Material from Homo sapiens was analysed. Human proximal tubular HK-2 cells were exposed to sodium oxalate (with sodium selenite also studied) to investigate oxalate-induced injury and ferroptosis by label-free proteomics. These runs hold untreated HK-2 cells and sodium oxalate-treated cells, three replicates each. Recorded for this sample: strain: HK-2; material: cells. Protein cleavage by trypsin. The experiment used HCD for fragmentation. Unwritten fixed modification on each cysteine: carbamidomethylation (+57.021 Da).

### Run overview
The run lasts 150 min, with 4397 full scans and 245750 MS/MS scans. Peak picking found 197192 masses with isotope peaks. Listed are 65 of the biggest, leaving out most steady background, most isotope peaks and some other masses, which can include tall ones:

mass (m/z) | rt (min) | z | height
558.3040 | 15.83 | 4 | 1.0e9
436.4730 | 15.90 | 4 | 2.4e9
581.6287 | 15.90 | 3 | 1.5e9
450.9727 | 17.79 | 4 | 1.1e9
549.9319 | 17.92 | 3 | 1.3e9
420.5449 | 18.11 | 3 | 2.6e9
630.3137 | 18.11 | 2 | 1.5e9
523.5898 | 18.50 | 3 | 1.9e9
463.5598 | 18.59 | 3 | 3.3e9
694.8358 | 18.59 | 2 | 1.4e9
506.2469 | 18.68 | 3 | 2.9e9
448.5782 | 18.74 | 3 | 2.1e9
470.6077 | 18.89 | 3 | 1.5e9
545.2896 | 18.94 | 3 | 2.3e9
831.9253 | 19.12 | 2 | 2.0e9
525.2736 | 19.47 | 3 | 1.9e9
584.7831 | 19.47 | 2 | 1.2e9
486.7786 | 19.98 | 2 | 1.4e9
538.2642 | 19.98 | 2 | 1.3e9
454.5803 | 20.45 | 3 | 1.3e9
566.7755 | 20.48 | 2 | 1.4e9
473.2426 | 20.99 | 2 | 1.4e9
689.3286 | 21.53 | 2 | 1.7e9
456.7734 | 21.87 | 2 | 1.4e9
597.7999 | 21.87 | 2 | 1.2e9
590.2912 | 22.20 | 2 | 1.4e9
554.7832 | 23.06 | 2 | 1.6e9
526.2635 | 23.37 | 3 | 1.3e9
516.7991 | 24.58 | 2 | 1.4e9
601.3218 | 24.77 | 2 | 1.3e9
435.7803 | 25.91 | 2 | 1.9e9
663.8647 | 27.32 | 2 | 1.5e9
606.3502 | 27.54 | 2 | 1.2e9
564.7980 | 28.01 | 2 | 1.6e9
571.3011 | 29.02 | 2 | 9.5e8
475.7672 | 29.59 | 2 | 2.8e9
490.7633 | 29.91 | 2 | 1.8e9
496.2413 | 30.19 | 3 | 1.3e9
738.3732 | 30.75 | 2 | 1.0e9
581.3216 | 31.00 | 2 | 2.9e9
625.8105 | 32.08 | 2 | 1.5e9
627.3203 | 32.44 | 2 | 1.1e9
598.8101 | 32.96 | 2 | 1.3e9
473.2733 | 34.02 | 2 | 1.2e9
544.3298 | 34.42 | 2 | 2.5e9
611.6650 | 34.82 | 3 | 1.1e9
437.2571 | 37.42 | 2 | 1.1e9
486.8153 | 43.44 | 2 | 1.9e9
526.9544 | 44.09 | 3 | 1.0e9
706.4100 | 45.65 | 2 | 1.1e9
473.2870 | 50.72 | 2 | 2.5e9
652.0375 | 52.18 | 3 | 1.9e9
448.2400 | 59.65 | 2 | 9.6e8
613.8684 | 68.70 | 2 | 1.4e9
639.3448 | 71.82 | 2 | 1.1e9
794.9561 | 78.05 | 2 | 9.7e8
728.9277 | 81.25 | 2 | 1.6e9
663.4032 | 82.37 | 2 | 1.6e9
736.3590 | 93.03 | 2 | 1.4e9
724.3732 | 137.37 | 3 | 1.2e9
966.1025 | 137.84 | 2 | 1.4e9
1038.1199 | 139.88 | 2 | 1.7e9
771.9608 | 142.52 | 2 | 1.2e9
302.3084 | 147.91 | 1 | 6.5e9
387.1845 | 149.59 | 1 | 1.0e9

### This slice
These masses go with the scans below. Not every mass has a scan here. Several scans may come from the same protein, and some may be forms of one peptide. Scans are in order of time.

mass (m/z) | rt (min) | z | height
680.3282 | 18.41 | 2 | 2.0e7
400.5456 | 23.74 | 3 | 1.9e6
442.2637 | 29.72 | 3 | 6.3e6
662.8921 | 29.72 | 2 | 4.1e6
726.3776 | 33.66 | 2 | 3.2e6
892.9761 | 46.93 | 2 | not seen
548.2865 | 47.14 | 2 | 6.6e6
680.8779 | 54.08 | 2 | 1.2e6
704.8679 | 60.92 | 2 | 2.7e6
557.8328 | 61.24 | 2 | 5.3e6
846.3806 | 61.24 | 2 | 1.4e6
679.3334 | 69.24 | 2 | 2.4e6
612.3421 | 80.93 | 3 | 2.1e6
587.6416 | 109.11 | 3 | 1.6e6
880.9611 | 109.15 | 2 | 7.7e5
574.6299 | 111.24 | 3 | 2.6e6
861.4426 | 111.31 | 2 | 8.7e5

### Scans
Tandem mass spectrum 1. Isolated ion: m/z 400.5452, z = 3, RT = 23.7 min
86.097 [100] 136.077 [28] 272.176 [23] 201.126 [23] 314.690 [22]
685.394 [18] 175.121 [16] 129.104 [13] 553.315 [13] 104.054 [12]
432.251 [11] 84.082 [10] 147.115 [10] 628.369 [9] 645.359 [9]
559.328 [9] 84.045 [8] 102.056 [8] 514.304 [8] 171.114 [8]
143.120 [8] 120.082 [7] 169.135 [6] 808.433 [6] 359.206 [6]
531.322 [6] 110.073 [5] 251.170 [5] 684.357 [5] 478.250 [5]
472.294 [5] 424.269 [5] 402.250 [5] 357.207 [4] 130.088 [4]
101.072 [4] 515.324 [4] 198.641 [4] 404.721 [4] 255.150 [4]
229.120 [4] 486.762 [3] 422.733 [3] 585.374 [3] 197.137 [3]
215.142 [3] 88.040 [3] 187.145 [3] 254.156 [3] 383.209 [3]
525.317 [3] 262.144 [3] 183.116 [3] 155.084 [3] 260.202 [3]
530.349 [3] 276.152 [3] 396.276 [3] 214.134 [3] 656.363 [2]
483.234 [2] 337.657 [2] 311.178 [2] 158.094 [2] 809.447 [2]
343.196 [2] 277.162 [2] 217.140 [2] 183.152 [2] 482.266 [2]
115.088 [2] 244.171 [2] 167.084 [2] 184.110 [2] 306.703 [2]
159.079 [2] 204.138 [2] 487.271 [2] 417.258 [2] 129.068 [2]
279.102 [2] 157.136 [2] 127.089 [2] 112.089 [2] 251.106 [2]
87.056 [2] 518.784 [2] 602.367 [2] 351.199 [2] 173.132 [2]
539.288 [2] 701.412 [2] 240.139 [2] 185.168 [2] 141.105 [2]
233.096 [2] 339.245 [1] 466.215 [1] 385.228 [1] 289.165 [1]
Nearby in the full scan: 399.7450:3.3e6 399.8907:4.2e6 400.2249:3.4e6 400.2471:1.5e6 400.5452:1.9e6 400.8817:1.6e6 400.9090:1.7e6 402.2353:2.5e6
Call: YDIYDLNKR [leaning]
From: Dipeptidyl peptidase 4 (DPP4, P27487), if the peptide is right
Peaks accounted for: L/I immonium at 86.10; Y immonium at 136.08; y1 at 175.12; K-NH3 immonium at 84.08; y5 at 645.36; y6 at 808.43; y6^2 at 404.72; D immonium at 88.04; y4 at 530.35; y1-NH3 at 158.09; y3 at 417.26; b2 at 279.10; R-NH3 immonium at 112.09; a2 at 251.11; N immonium at 87.06; y8^2 at 518.78

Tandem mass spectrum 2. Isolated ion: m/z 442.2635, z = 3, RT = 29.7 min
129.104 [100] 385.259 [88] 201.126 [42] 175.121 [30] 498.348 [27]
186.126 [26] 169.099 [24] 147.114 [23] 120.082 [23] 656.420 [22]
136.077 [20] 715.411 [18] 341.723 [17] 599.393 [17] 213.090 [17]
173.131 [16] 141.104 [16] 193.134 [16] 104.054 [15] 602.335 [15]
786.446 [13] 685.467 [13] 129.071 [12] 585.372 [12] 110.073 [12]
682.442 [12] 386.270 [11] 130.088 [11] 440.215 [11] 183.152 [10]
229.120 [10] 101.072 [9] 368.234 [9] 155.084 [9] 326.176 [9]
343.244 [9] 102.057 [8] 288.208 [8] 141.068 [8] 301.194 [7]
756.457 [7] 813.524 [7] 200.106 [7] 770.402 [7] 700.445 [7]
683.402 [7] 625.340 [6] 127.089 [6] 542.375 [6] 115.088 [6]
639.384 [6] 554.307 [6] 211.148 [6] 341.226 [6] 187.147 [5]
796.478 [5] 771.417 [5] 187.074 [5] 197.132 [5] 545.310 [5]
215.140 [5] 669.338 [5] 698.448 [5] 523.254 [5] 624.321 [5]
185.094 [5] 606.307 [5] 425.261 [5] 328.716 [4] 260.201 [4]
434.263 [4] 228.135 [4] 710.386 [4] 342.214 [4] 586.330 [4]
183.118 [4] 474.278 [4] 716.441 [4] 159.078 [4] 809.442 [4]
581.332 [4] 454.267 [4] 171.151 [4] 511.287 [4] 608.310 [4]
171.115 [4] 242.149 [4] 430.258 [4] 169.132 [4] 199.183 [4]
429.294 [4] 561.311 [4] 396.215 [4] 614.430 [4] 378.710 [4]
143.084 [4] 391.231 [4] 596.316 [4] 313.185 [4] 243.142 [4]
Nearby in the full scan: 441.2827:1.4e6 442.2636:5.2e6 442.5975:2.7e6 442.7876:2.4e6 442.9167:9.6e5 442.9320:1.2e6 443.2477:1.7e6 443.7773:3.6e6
Call: GKPDLNTTLPIR [confident]
From: Methyl-CpG-binding domain protein 2 (MBD2, Q9UBB5)
Peaks accounted for: y3 at 385.26; y1 at 175.12; y4 at 498.35; b2 at 186.13; b2-NH3 at 169.10; y6-H2O^2 at 341.72; y5 at 599.39; y3^2 at 193.13; y6-H2O at 682.44; y3-NH3 at 368.23; internal-PDL at 326.18; y2 at 288.21; y6 at 700.45; b6 at 625.34; y7-H2O at 796.48; y6-NH3^2 at 342.21; b5 at 511.29; b6-NH3 at 608.31

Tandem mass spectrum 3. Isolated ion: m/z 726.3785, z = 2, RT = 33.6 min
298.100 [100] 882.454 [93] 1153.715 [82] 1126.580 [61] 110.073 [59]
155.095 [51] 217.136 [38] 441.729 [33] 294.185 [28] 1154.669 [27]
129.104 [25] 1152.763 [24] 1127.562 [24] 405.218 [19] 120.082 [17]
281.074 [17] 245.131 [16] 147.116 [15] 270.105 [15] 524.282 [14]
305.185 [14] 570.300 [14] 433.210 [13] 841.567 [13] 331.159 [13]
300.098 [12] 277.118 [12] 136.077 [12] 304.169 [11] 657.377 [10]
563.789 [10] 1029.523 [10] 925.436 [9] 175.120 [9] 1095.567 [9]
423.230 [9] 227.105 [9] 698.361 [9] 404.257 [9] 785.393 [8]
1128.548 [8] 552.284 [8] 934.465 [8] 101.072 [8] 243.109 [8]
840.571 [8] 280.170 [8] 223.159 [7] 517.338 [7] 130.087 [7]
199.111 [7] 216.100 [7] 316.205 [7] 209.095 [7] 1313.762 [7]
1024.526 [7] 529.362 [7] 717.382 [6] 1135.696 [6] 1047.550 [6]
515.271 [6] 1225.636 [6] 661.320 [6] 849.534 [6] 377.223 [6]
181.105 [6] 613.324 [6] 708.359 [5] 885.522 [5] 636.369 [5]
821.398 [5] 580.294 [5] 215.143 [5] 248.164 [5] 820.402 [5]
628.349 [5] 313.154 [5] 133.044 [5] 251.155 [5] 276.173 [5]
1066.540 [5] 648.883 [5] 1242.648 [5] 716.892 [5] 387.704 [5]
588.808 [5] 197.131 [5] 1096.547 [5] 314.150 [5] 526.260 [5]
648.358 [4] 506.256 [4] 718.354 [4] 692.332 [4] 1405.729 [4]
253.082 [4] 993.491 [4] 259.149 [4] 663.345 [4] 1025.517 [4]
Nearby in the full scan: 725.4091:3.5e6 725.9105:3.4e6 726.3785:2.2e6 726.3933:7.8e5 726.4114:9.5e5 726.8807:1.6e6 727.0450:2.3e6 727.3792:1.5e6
Call: EPVPFPSGSAGPGPR [confident]
From: Methyl-CpG-binding domain protein 2 (MBD2, Q9UBB5)
Peaks accounted for: y10 at 882.45; y12 at 1126.58; y10^2 at 441.73; internal-PVP at 294.19; b4-H2O at 405.22; F immonium at 120.08; b5 at 570.30; y10-NH3^2 at 433.21; y12^2 at 563.79; y11 at 1029.52; y1 at 175.12; b4 at 423.23; b2 at 227.11; y8 at 698.36; y9 at 785.39; b5-H2O at 552.28; a2 at 199.11; internal-GSA at 216.10; b2-H2O at 209.10; parent-H2O^2 at 717.38; y11^2 at 515.27; y13 at 1225.64; y13^2 at 613.32; internal-SAGP at 313.15; y11-H2O^2 at 506.26

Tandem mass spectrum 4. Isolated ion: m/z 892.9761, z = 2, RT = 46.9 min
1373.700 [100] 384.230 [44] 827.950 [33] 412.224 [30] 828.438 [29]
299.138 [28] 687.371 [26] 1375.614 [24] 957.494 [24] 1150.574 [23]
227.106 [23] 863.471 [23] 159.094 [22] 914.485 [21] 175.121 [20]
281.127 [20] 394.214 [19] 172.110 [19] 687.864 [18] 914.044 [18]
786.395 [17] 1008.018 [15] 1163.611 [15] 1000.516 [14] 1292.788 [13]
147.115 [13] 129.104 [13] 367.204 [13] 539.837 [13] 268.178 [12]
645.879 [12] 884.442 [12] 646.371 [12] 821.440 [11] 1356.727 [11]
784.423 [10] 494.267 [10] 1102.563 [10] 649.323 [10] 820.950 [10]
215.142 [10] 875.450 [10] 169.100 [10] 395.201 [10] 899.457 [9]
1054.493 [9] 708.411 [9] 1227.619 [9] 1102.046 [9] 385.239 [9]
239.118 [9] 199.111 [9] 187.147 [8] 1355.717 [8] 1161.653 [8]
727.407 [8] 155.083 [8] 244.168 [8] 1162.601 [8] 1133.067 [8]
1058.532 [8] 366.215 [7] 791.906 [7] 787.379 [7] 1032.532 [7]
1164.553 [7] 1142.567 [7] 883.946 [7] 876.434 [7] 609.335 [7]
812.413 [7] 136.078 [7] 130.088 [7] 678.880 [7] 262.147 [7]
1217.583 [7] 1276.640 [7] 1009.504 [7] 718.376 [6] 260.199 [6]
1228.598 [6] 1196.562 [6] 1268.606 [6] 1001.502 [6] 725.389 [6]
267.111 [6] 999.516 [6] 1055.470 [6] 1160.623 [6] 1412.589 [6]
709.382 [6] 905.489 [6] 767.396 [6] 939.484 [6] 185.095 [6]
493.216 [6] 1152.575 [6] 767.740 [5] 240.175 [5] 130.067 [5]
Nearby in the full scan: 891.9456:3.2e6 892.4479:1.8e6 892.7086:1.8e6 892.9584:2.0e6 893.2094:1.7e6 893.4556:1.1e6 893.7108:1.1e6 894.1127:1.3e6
Call: SGPGLPLYTLHSSVNDK [confident]
From: Dipeptidyl peptidase 4 (DPP4, P27487)
Peaks accounted for: a5 at 384.23; b5 at 412.22; b4 at 299.14; y12^2 at 687.37; b4-H2O at 281.13; b5-H2O at 394.21; y9 at 1000.52; y1 at 147.12; y1-H2O at 129.10; y12-H2O isotope at 1356.73; y6 at 649.32; y15^2 at 820.95; y12-H2O at 1355.72; Y immonium at 136.08; y1-NH3 at 130.09

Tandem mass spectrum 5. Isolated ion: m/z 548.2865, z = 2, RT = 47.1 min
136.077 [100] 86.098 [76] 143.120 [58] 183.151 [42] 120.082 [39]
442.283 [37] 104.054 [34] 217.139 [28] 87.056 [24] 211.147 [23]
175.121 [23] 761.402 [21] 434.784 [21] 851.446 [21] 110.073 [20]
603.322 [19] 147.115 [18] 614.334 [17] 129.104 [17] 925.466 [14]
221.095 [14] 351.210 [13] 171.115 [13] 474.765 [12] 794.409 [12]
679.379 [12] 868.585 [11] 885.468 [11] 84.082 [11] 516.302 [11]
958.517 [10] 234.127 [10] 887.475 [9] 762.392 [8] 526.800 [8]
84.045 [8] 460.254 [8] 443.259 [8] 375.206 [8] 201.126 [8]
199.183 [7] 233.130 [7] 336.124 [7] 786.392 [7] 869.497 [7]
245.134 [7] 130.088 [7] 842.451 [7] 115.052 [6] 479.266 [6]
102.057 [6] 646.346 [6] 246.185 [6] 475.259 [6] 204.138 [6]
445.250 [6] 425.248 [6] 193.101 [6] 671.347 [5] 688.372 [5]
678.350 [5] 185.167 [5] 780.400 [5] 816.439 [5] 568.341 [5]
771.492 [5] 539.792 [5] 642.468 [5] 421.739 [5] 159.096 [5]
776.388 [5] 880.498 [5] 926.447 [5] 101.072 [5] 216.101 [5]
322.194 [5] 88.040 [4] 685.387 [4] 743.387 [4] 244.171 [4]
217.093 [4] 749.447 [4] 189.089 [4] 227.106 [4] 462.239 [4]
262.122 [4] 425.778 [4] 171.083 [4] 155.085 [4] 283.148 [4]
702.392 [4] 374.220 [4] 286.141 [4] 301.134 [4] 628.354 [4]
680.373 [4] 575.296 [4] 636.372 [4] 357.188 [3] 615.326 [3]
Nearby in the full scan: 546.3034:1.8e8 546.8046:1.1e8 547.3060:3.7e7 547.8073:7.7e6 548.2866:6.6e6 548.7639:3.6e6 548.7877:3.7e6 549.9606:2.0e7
Call: GIMDTVQFGK [fairly confident]
From: MICOS complex subunit MIC27 (APOOL, Q6UXV4)
Peaks accounted for: L/I immonium at 86.10; a2 at 143.12; F immonium at 120.08; M immonium at 104.05; y1 at 147.12; y1-H2O at 129.10; y8 at 925.47; y3 at 351.21; b2 at 171.12; y7 at 794.41; y6 at 679.38; K-NH3 immonium at 84.08; Q-NH3 immonium at 84.05; internal-VQF at 375.21; y1-NH3 at 130.09; y4 at 479.27; y2 at 204.14; Q immonium at 101.07; D immonium at 88.04; y4-NH3 at 462.24

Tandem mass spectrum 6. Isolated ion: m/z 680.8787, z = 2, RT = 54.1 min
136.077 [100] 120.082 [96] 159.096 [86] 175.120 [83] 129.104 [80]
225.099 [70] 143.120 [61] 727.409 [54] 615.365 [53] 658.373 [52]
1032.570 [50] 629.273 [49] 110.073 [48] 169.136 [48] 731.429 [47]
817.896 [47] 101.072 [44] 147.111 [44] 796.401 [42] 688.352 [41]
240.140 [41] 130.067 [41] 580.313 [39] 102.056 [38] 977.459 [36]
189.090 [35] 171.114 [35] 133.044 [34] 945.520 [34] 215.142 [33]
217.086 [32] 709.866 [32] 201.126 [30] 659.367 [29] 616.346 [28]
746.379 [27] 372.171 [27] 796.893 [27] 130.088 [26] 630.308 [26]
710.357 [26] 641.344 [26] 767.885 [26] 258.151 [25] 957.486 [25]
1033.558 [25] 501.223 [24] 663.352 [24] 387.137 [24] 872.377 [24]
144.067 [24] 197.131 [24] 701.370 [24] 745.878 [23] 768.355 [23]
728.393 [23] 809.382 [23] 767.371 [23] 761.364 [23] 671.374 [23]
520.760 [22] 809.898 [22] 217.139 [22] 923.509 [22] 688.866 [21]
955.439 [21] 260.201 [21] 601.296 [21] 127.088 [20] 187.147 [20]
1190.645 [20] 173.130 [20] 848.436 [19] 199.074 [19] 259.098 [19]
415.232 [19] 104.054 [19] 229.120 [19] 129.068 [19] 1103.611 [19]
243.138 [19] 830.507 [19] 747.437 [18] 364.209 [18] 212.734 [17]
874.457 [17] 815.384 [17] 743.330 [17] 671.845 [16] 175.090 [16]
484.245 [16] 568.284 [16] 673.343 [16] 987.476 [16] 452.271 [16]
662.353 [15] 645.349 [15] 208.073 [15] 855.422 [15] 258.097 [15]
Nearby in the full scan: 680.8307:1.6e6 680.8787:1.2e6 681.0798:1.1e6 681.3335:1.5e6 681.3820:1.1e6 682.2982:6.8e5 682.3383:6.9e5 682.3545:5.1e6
Call: GLSASDVTEQIIK [fairly confident]
From: Methyl-CpG-binding domain protein 2 (MBD2, Q9UBB5)
Peaks accounted for: y1-H2O at 129.10; a2 at 143.12; y9 at 1032.57; y6 at 731.43; Q immonium at 101.07; y1 at 147.11; b3-H2O at 240.14; E immonium at 102.06; b2 at 171.11; y8 at 945.52; y1-NH3 at 130.09; b7 at 630.31; b3 at 258.15; y2 at 260.20; y11 at 1190.65; y10 at 1103.61; y7 at 830.51

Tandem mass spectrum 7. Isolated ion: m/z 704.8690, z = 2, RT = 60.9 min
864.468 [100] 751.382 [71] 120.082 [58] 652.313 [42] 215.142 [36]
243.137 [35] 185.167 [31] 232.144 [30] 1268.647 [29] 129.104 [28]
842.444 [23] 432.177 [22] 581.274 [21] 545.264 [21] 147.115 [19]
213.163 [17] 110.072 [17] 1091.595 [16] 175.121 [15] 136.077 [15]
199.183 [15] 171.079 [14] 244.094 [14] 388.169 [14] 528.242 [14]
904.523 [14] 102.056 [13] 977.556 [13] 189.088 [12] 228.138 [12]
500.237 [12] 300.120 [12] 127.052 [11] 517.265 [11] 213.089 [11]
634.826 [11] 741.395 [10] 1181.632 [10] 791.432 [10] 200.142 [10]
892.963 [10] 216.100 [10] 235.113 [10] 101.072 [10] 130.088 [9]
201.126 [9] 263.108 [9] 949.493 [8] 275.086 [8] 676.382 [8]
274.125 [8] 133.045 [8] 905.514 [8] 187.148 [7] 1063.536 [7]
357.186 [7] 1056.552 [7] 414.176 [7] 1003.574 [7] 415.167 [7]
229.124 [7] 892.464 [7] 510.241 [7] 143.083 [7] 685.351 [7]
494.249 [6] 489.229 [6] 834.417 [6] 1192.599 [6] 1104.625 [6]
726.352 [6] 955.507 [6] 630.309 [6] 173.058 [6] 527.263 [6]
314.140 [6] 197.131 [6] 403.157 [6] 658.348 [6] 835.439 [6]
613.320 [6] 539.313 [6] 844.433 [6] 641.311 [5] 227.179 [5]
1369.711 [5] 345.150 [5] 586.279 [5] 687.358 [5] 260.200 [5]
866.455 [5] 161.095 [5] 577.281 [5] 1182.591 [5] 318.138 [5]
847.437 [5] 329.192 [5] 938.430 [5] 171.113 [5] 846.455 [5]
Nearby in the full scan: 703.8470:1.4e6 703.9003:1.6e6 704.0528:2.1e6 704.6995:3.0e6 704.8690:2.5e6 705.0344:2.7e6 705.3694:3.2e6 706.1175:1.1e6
Call: STENIIVASFDGR [confident]
From: Dipeptidyl peptidase 4 (DPP4, P27487)
Peaks accounted for: y8 at 864.47; y7 at 751.38; F immonium at 120.08; y6 at 652.31; y2 at 232.14; b4 at 432.18; y5 at 581.27; b5 at 545.26; y10 at 1091.60; y1 at 175.12; b2-H2O at 171.08; E immonium at 102.06; y9 at 977.56; b2 at 189.09; b3-H2O at 300.12; a5 at 517.27; b6 at 658.35; a2 at 161.10; y8-NH3 at 847.44; y8-H2O at 846.46

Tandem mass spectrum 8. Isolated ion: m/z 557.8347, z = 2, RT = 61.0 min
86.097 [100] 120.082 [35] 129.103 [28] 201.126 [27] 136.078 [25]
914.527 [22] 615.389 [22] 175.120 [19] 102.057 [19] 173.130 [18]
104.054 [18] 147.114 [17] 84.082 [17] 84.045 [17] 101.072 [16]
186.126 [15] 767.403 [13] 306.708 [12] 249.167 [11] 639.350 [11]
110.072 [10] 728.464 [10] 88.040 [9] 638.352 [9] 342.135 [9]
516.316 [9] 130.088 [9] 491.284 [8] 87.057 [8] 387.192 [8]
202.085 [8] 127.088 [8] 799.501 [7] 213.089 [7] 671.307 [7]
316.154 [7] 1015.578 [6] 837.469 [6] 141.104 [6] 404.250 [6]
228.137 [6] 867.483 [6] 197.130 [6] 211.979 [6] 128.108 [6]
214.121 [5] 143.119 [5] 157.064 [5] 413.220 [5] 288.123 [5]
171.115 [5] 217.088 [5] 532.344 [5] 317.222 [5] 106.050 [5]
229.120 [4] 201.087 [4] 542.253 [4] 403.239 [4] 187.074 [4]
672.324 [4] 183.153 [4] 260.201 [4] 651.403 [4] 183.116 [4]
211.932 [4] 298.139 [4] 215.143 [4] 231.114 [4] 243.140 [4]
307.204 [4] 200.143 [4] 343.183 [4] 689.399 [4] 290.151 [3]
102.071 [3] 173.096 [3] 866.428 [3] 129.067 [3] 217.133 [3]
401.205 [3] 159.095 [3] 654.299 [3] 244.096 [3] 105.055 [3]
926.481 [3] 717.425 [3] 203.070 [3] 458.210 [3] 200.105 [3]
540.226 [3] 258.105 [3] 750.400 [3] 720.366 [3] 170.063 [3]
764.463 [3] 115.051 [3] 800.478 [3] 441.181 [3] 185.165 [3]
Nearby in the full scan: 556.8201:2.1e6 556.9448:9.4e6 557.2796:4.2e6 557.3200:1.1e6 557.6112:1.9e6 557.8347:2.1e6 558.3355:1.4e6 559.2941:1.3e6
Call: VTDAIVLLDR [confident]
From: Uridine 5'-monophosphate synthase (UMPS, P11172)
Peaks accounted for: L/I immonium at 86.10; b2 at 201.13; y8 at 914.53; y5 at 615.39; y1 at 175.12; a2 at 173.13; y6 at 728.46; D immonium at 88.04; y4 at 516.32; b4 at 387.19; y7 at 799.50; b3 at 316.15; y9 at 1015.58; internal-TDA at 288.12; y3 at 403.24; b2-H2O at 183.12; b3-H2O at 298.14; y2 at 290.15; internal-TDAI at 401.21
Probably co-isolated: NVQAEEMVEFSSGLK, charge 3, m/z 556.61; its peaks: y1 at 147.11; b2 at 214.12; y2 at 260.20; y3 at 317.22; b4 at 413.22; y5 at 491.28; y6 at 638.35; b6 at 671.31; y7 at 767.40

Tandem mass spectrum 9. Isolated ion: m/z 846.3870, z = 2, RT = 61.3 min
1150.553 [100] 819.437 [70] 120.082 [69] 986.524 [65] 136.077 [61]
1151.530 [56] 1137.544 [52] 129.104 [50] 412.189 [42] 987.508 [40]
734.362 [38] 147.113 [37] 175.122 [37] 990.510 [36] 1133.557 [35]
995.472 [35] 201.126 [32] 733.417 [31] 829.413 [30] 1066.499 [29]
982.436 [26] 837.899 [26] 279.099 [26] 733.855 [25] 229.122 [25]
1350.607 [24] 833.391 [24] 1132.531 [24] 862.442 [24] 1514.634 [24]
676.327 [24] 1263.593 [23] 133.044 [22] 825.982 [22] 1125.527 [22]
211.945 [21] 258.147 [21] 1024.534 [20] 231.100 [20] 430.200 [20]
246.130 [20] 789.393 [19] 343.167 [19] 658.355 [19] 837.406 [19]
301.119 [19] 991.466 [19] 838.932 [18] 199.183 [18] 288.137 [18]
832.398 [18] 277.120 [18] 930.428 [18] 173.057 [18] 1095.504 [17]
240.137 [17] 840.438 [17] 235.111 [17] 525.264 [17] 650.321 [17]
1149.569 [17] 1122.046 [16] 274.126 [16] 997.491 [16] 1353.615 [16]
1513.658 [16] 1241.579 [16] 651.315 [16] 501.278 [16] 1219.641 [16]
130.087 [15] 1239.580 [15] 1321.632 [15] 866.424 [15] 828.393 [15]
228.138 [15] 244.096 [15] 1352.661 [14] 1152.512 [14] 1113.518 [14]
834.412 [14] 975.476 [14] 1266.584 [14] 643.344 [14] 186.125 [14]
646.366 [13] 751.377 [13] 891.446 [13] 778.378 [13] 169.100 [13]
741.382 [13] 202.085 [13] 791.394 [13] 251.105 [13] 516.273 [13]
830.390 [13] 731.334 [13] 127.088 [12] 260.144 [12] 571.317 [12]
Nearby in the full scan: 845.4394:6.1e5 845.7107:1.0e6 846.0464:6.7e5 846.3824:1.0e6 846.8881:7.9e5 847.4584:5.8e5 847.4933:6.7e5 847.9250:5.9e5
Call: YDFEAAEDNELTFK [fairly confident]
From: Signal transducing adapter molecule 1 (STAM, Q92783)
Peaks accounted for: F immonium at 120.08; Y immonium at 136.08; y10 at 1137.54; y1-H2O at 129.10; y6-NH3 at 734.36; y1 at 147.11; y8 at 995.47; y9 at 1066.50; b2 at 279.10; y1-NH3 at 130.09; y7 at 866.42; y11 at 1266.58; a2 at 251.11

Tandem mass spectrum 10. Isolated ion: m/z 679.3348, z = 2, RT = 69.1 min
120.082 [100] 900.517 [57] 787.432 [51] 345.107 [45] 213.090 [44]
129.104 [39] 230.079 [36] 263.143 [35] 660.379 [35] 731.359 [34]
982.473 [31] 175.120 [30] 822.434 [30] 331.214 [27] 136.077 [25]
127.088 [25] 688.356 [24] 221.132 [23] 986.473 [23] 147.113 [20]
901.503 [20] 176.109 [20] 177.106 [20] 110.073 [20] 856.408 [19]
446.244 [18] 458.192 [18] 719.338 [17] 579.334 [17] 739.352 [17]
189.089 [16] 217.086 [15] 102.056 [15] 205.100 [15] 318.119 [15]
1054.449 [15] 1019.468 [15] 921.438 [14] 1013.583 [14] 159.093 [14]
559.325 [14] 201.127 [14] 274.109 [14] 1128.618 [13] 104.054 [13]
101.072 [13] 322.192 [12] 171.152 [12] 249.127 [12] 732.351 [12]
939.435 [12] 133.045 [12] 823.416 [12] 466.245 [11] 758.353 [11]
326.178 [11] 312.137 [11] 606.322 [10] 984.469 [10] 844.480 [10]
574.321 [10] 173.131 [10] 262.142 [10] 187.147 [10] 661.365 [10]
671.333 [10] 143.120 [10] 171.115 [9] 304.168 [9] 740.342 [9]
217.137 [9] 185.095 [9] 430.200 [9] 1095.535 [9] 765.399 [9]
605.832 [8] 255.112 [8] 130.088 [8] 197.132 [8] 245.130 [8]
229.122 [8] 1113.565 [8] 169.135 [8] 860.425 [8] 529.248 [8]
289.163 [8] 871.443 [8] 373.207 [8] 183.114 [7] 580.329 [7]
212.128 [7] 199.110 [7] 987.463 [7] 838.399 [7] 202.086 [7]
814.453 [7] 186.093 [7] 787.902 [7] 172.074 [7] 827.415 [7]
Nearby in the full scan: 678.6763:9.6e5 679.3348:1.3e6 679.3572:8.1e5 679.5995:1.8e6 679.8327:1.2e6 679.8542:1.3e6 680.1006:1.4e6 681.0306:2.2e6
Call: GNTVDLSSFDFR [leaning]
From: Methyl-CpG-binding domain protein 2 (MBD2, Q9UBB5), if the peptide is right
Peaks accounted for: F immonium at 120.08; y1 at 175.12; y8 at 986.47; b9 at 921.44; y2 at 322.19; y6 at 758.35; y6-H2O at 740.34; b3-H2O at 255.11; a3 at 245.13; y7 at 871.44; b2 at 172.07

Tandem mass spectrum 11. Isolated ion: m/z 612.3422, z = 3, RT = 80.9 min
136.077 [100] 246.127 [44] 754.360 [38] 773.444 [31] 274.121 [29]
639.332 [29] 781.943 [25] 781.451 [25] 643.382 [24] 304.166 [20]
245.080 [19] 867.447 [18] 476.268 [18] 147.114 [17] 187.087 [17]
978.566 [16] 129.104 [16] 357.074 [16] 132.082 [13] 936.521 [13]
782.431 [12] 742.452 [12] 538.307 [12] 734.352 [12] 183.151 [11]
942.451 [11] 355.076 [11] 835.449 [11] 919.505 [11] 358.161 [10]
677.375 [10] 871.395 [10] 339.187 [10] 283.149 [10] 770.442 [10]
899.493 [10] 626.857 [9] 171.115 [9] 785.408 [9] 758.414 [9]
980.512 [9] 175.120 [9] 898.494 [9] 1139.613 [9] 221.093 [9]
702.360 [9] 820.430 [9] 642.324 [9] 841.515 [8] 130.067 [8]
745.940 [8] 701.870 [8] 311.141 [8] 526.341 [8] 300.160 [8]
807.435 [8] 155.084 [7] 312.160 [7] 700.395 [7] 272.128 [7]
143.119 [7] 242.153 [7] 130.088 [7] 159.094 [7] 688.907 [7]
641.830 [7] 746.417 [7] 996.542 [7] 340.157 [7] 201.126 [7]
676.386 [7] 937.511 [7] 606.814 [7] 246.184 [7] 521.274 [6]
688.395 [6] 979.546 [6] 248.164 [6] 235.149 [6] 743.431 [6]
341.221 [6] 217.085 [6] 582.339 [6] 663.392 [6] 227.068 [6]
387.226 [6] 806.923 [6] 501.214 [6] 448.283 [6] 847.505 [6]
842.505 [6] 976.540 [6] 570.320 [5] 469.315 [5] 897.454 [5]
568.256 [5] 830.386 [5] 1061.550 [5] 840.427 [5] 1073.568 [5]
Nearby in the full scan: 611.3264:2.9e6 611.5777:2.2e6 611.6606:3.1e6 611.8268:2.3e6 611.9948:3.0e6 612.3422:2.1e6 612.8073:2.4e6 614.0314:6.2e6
Call: SWADLVNAHVVPGSGVVK [confident]
From: Uridine 5'-monophosphate synthase (UMPS, P11172)
Peaks accounted for: a2 at 246.13; b2 at 274.12; y16^2 at 781.45; y7 at 643.38; y1 at 147.11; y10 at 978.57; y1-H2O at 129.10; y8 at 742.45; y9 at 841.52; y15^2 at 745.94; y1-NH3 at 130.09; W immonium at 159.09; y2 at 246.18; y12^2 at 582.34

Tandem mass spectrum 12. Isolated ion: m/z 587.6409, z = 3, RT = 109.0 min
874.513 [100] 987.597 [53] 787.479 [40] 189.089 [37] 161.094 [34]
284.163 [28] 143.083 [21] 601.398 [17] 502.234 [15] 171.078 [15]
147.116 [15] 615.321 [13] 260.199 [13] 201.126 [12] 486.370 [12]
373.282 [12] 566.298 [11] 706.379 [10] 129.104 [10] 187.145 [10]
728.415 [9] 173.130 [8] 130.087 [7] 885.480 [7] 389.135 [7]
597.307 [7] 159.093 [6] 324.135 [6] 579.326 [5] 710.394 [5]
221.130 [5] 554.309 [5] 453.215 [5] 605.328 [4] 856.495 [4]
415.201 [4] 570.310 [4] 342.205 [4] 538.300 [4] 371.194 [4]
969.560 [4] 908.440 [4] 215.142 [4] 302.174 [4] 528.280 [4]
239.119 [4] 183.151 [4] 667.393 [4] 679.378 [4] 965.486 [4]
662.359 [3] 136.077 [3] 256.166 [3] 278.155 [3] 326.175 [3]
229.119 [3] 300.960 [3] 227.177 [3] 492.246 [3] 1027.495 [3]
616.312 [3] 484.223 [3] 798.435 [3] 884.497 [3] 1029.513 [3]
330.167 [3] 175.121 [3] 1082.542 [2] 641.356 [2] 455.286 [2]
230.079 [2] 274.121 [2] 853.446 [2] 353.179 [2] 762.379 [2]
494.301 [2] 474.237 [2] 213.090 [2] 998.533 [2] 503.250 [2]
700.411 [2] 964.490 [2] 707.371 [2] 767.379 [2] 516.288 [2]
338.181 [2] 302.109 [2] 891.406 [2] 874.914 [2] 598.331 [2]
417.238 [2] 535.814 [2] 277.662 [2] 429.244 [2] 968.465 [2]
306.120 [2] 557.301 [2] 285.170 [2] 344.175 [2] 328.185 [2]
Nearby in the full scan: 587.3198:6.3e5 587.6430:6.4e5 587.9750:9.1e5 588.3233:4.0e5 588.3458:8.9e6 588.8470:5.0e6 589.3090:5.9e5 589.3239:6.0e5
Call: THVDILNDFTLDVMK [fairly confident]
From: Uridine 5'-monophosphate synthase (UMPS, P11172)
Peaks accounted for: b5 at 566.30; y6 at 706.38; y1-NH3 at 130.09; b4 at 453.22; y5 at 605.33; a5 at 538.30; b8 at 908.44; b6 at 679.38; y2 at 278.16; y4 at 492.25; y7 at 853.45; y4-H2O at 474.24; b3 at 338.18; b8-NH3 at 891.41; y8 at 968.47

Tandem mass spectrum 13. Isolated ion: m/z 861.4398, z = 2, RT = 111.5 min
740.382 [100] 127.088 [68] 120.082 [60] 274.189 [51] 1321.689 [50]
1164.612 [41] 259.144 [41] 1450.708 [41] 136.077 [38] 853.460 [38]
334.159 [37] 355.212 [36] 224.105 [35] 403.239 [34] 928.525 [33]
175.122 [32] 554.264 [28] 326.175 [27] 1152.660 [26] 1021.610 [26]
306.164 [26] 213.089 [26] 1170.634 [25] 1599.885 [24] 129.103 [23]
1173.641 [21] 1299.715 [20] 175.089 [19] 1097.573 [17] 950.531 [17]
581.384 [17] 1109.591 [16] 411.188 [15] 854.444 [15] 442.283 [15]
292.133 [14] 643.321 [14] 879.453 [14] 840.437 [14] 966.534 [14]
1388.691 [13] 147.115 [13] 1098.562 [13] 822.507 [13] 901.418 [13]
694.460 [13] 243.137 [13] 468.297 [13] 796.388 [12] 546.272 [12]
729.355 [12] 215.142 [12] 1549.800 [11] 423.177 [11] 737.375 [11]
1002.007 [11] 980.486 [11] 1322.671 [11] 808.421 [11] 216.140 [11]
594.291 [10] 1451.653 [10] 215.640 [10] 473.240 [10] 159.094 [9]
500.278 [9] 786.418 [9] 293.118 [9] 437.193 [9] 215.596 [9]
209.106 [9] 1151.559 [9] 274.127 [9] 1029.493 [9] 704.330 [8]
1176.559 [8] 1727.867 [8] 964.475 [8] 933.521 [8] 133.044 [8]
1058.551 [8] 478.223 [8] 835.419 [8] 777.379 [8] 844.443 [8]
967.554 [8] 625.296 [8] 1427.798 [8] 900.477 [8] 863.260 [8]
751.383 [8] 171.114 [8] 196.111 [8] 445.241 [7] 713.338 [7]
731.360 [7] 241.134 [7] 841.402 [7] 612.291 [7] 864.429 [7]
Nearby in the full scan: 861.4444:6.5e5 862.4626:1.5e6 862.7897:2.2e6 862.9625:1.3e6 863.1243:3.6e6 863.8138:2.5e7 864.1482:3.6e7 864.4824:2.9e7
Call: FWYQMILPPHFDK [confident]
From: Dipeptidyl peptidase 4 (DPP4, P27487)
Peaks accounted for: y6 at 740.38; F immonium at 120.08; Y immonium at 136.08; y7 at 853.46; b2 at 334.16; a2 at 306.16; y1-H2O at 129.10; y9 at 1097.57; y5 at 643.32; y8 at 966.53; y11 at 1388.69; y1 at 147.12; y4 at 546.27; W immonium at 159.09; b7-H2O at 964.48

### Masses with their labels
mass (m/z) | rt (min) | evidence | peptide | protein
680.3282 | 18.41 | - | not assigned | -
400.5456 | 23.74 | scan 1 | YDIYDLNKR (uncertain) | DPP4, if the peptide is right
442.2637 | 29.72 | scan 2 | GKPDLNTTLPIR | MBD2
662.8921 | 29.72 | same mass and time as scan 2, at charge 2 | GKPDLNTTLPIR | MBD2
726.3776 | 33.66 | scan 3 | EPVPFPSGSAGPGPR | MBD2
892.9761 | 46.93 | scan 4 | SGPGLPLYTLHSSVNDK | DPP4
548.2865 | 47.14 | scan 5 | GIMDTVQFGK | APOOL
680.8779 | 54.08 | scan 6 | GLSASDVTEQIIK | MBD2
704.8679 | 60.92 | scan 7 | STENIIVASFDGR | DPP4
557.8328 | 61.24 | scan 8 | VTDAIVLLDR | UMPS
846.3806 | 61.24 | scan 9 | YDFEAAEDNELTFK | STAM
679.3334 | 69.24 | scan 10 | GNTVDLSSFDFR (uncertain) | MBD2, if the peptide is right
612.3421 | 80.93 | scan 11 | SWADLVNAHVVPGSGVVK | UMPS
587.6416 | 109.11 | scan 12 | THVDILNDFTLDVMK | UMPS
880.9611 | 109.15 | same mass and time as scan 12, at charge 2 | THVDILNDFTLDVMK | UMPS
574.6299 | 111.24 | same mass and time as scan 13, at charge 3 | FWYQMILPPHFDK | DPP4
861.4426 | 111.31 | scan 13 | FWYQMILPPHFDK | DPP4

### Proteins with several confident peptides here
- Scans 2, 3 and 6: 3 peptides of Methyl-CpG-binding domain protein 2 (MBD2, Q9UBB5). These scans cover residues 125-139, 235-246 and 289-301 of its 411 residues. Scan 10 may belong here too.
- Scans 4, 7 and 13: 3 peptides of Dipeptidyl peptidase 4 (DPP4, P27487). These scans cover residues 473-489, 524-536 and 569-581 of its 766 residues. Scan 1 may belong here too.
- Scans 8, 11 and 12: 3 peptides of Uridine 5'-monophosphate synthase (UMPS, P11172). These scans cover residues 146-155, 282-296 and 335-352 of its 480 residues.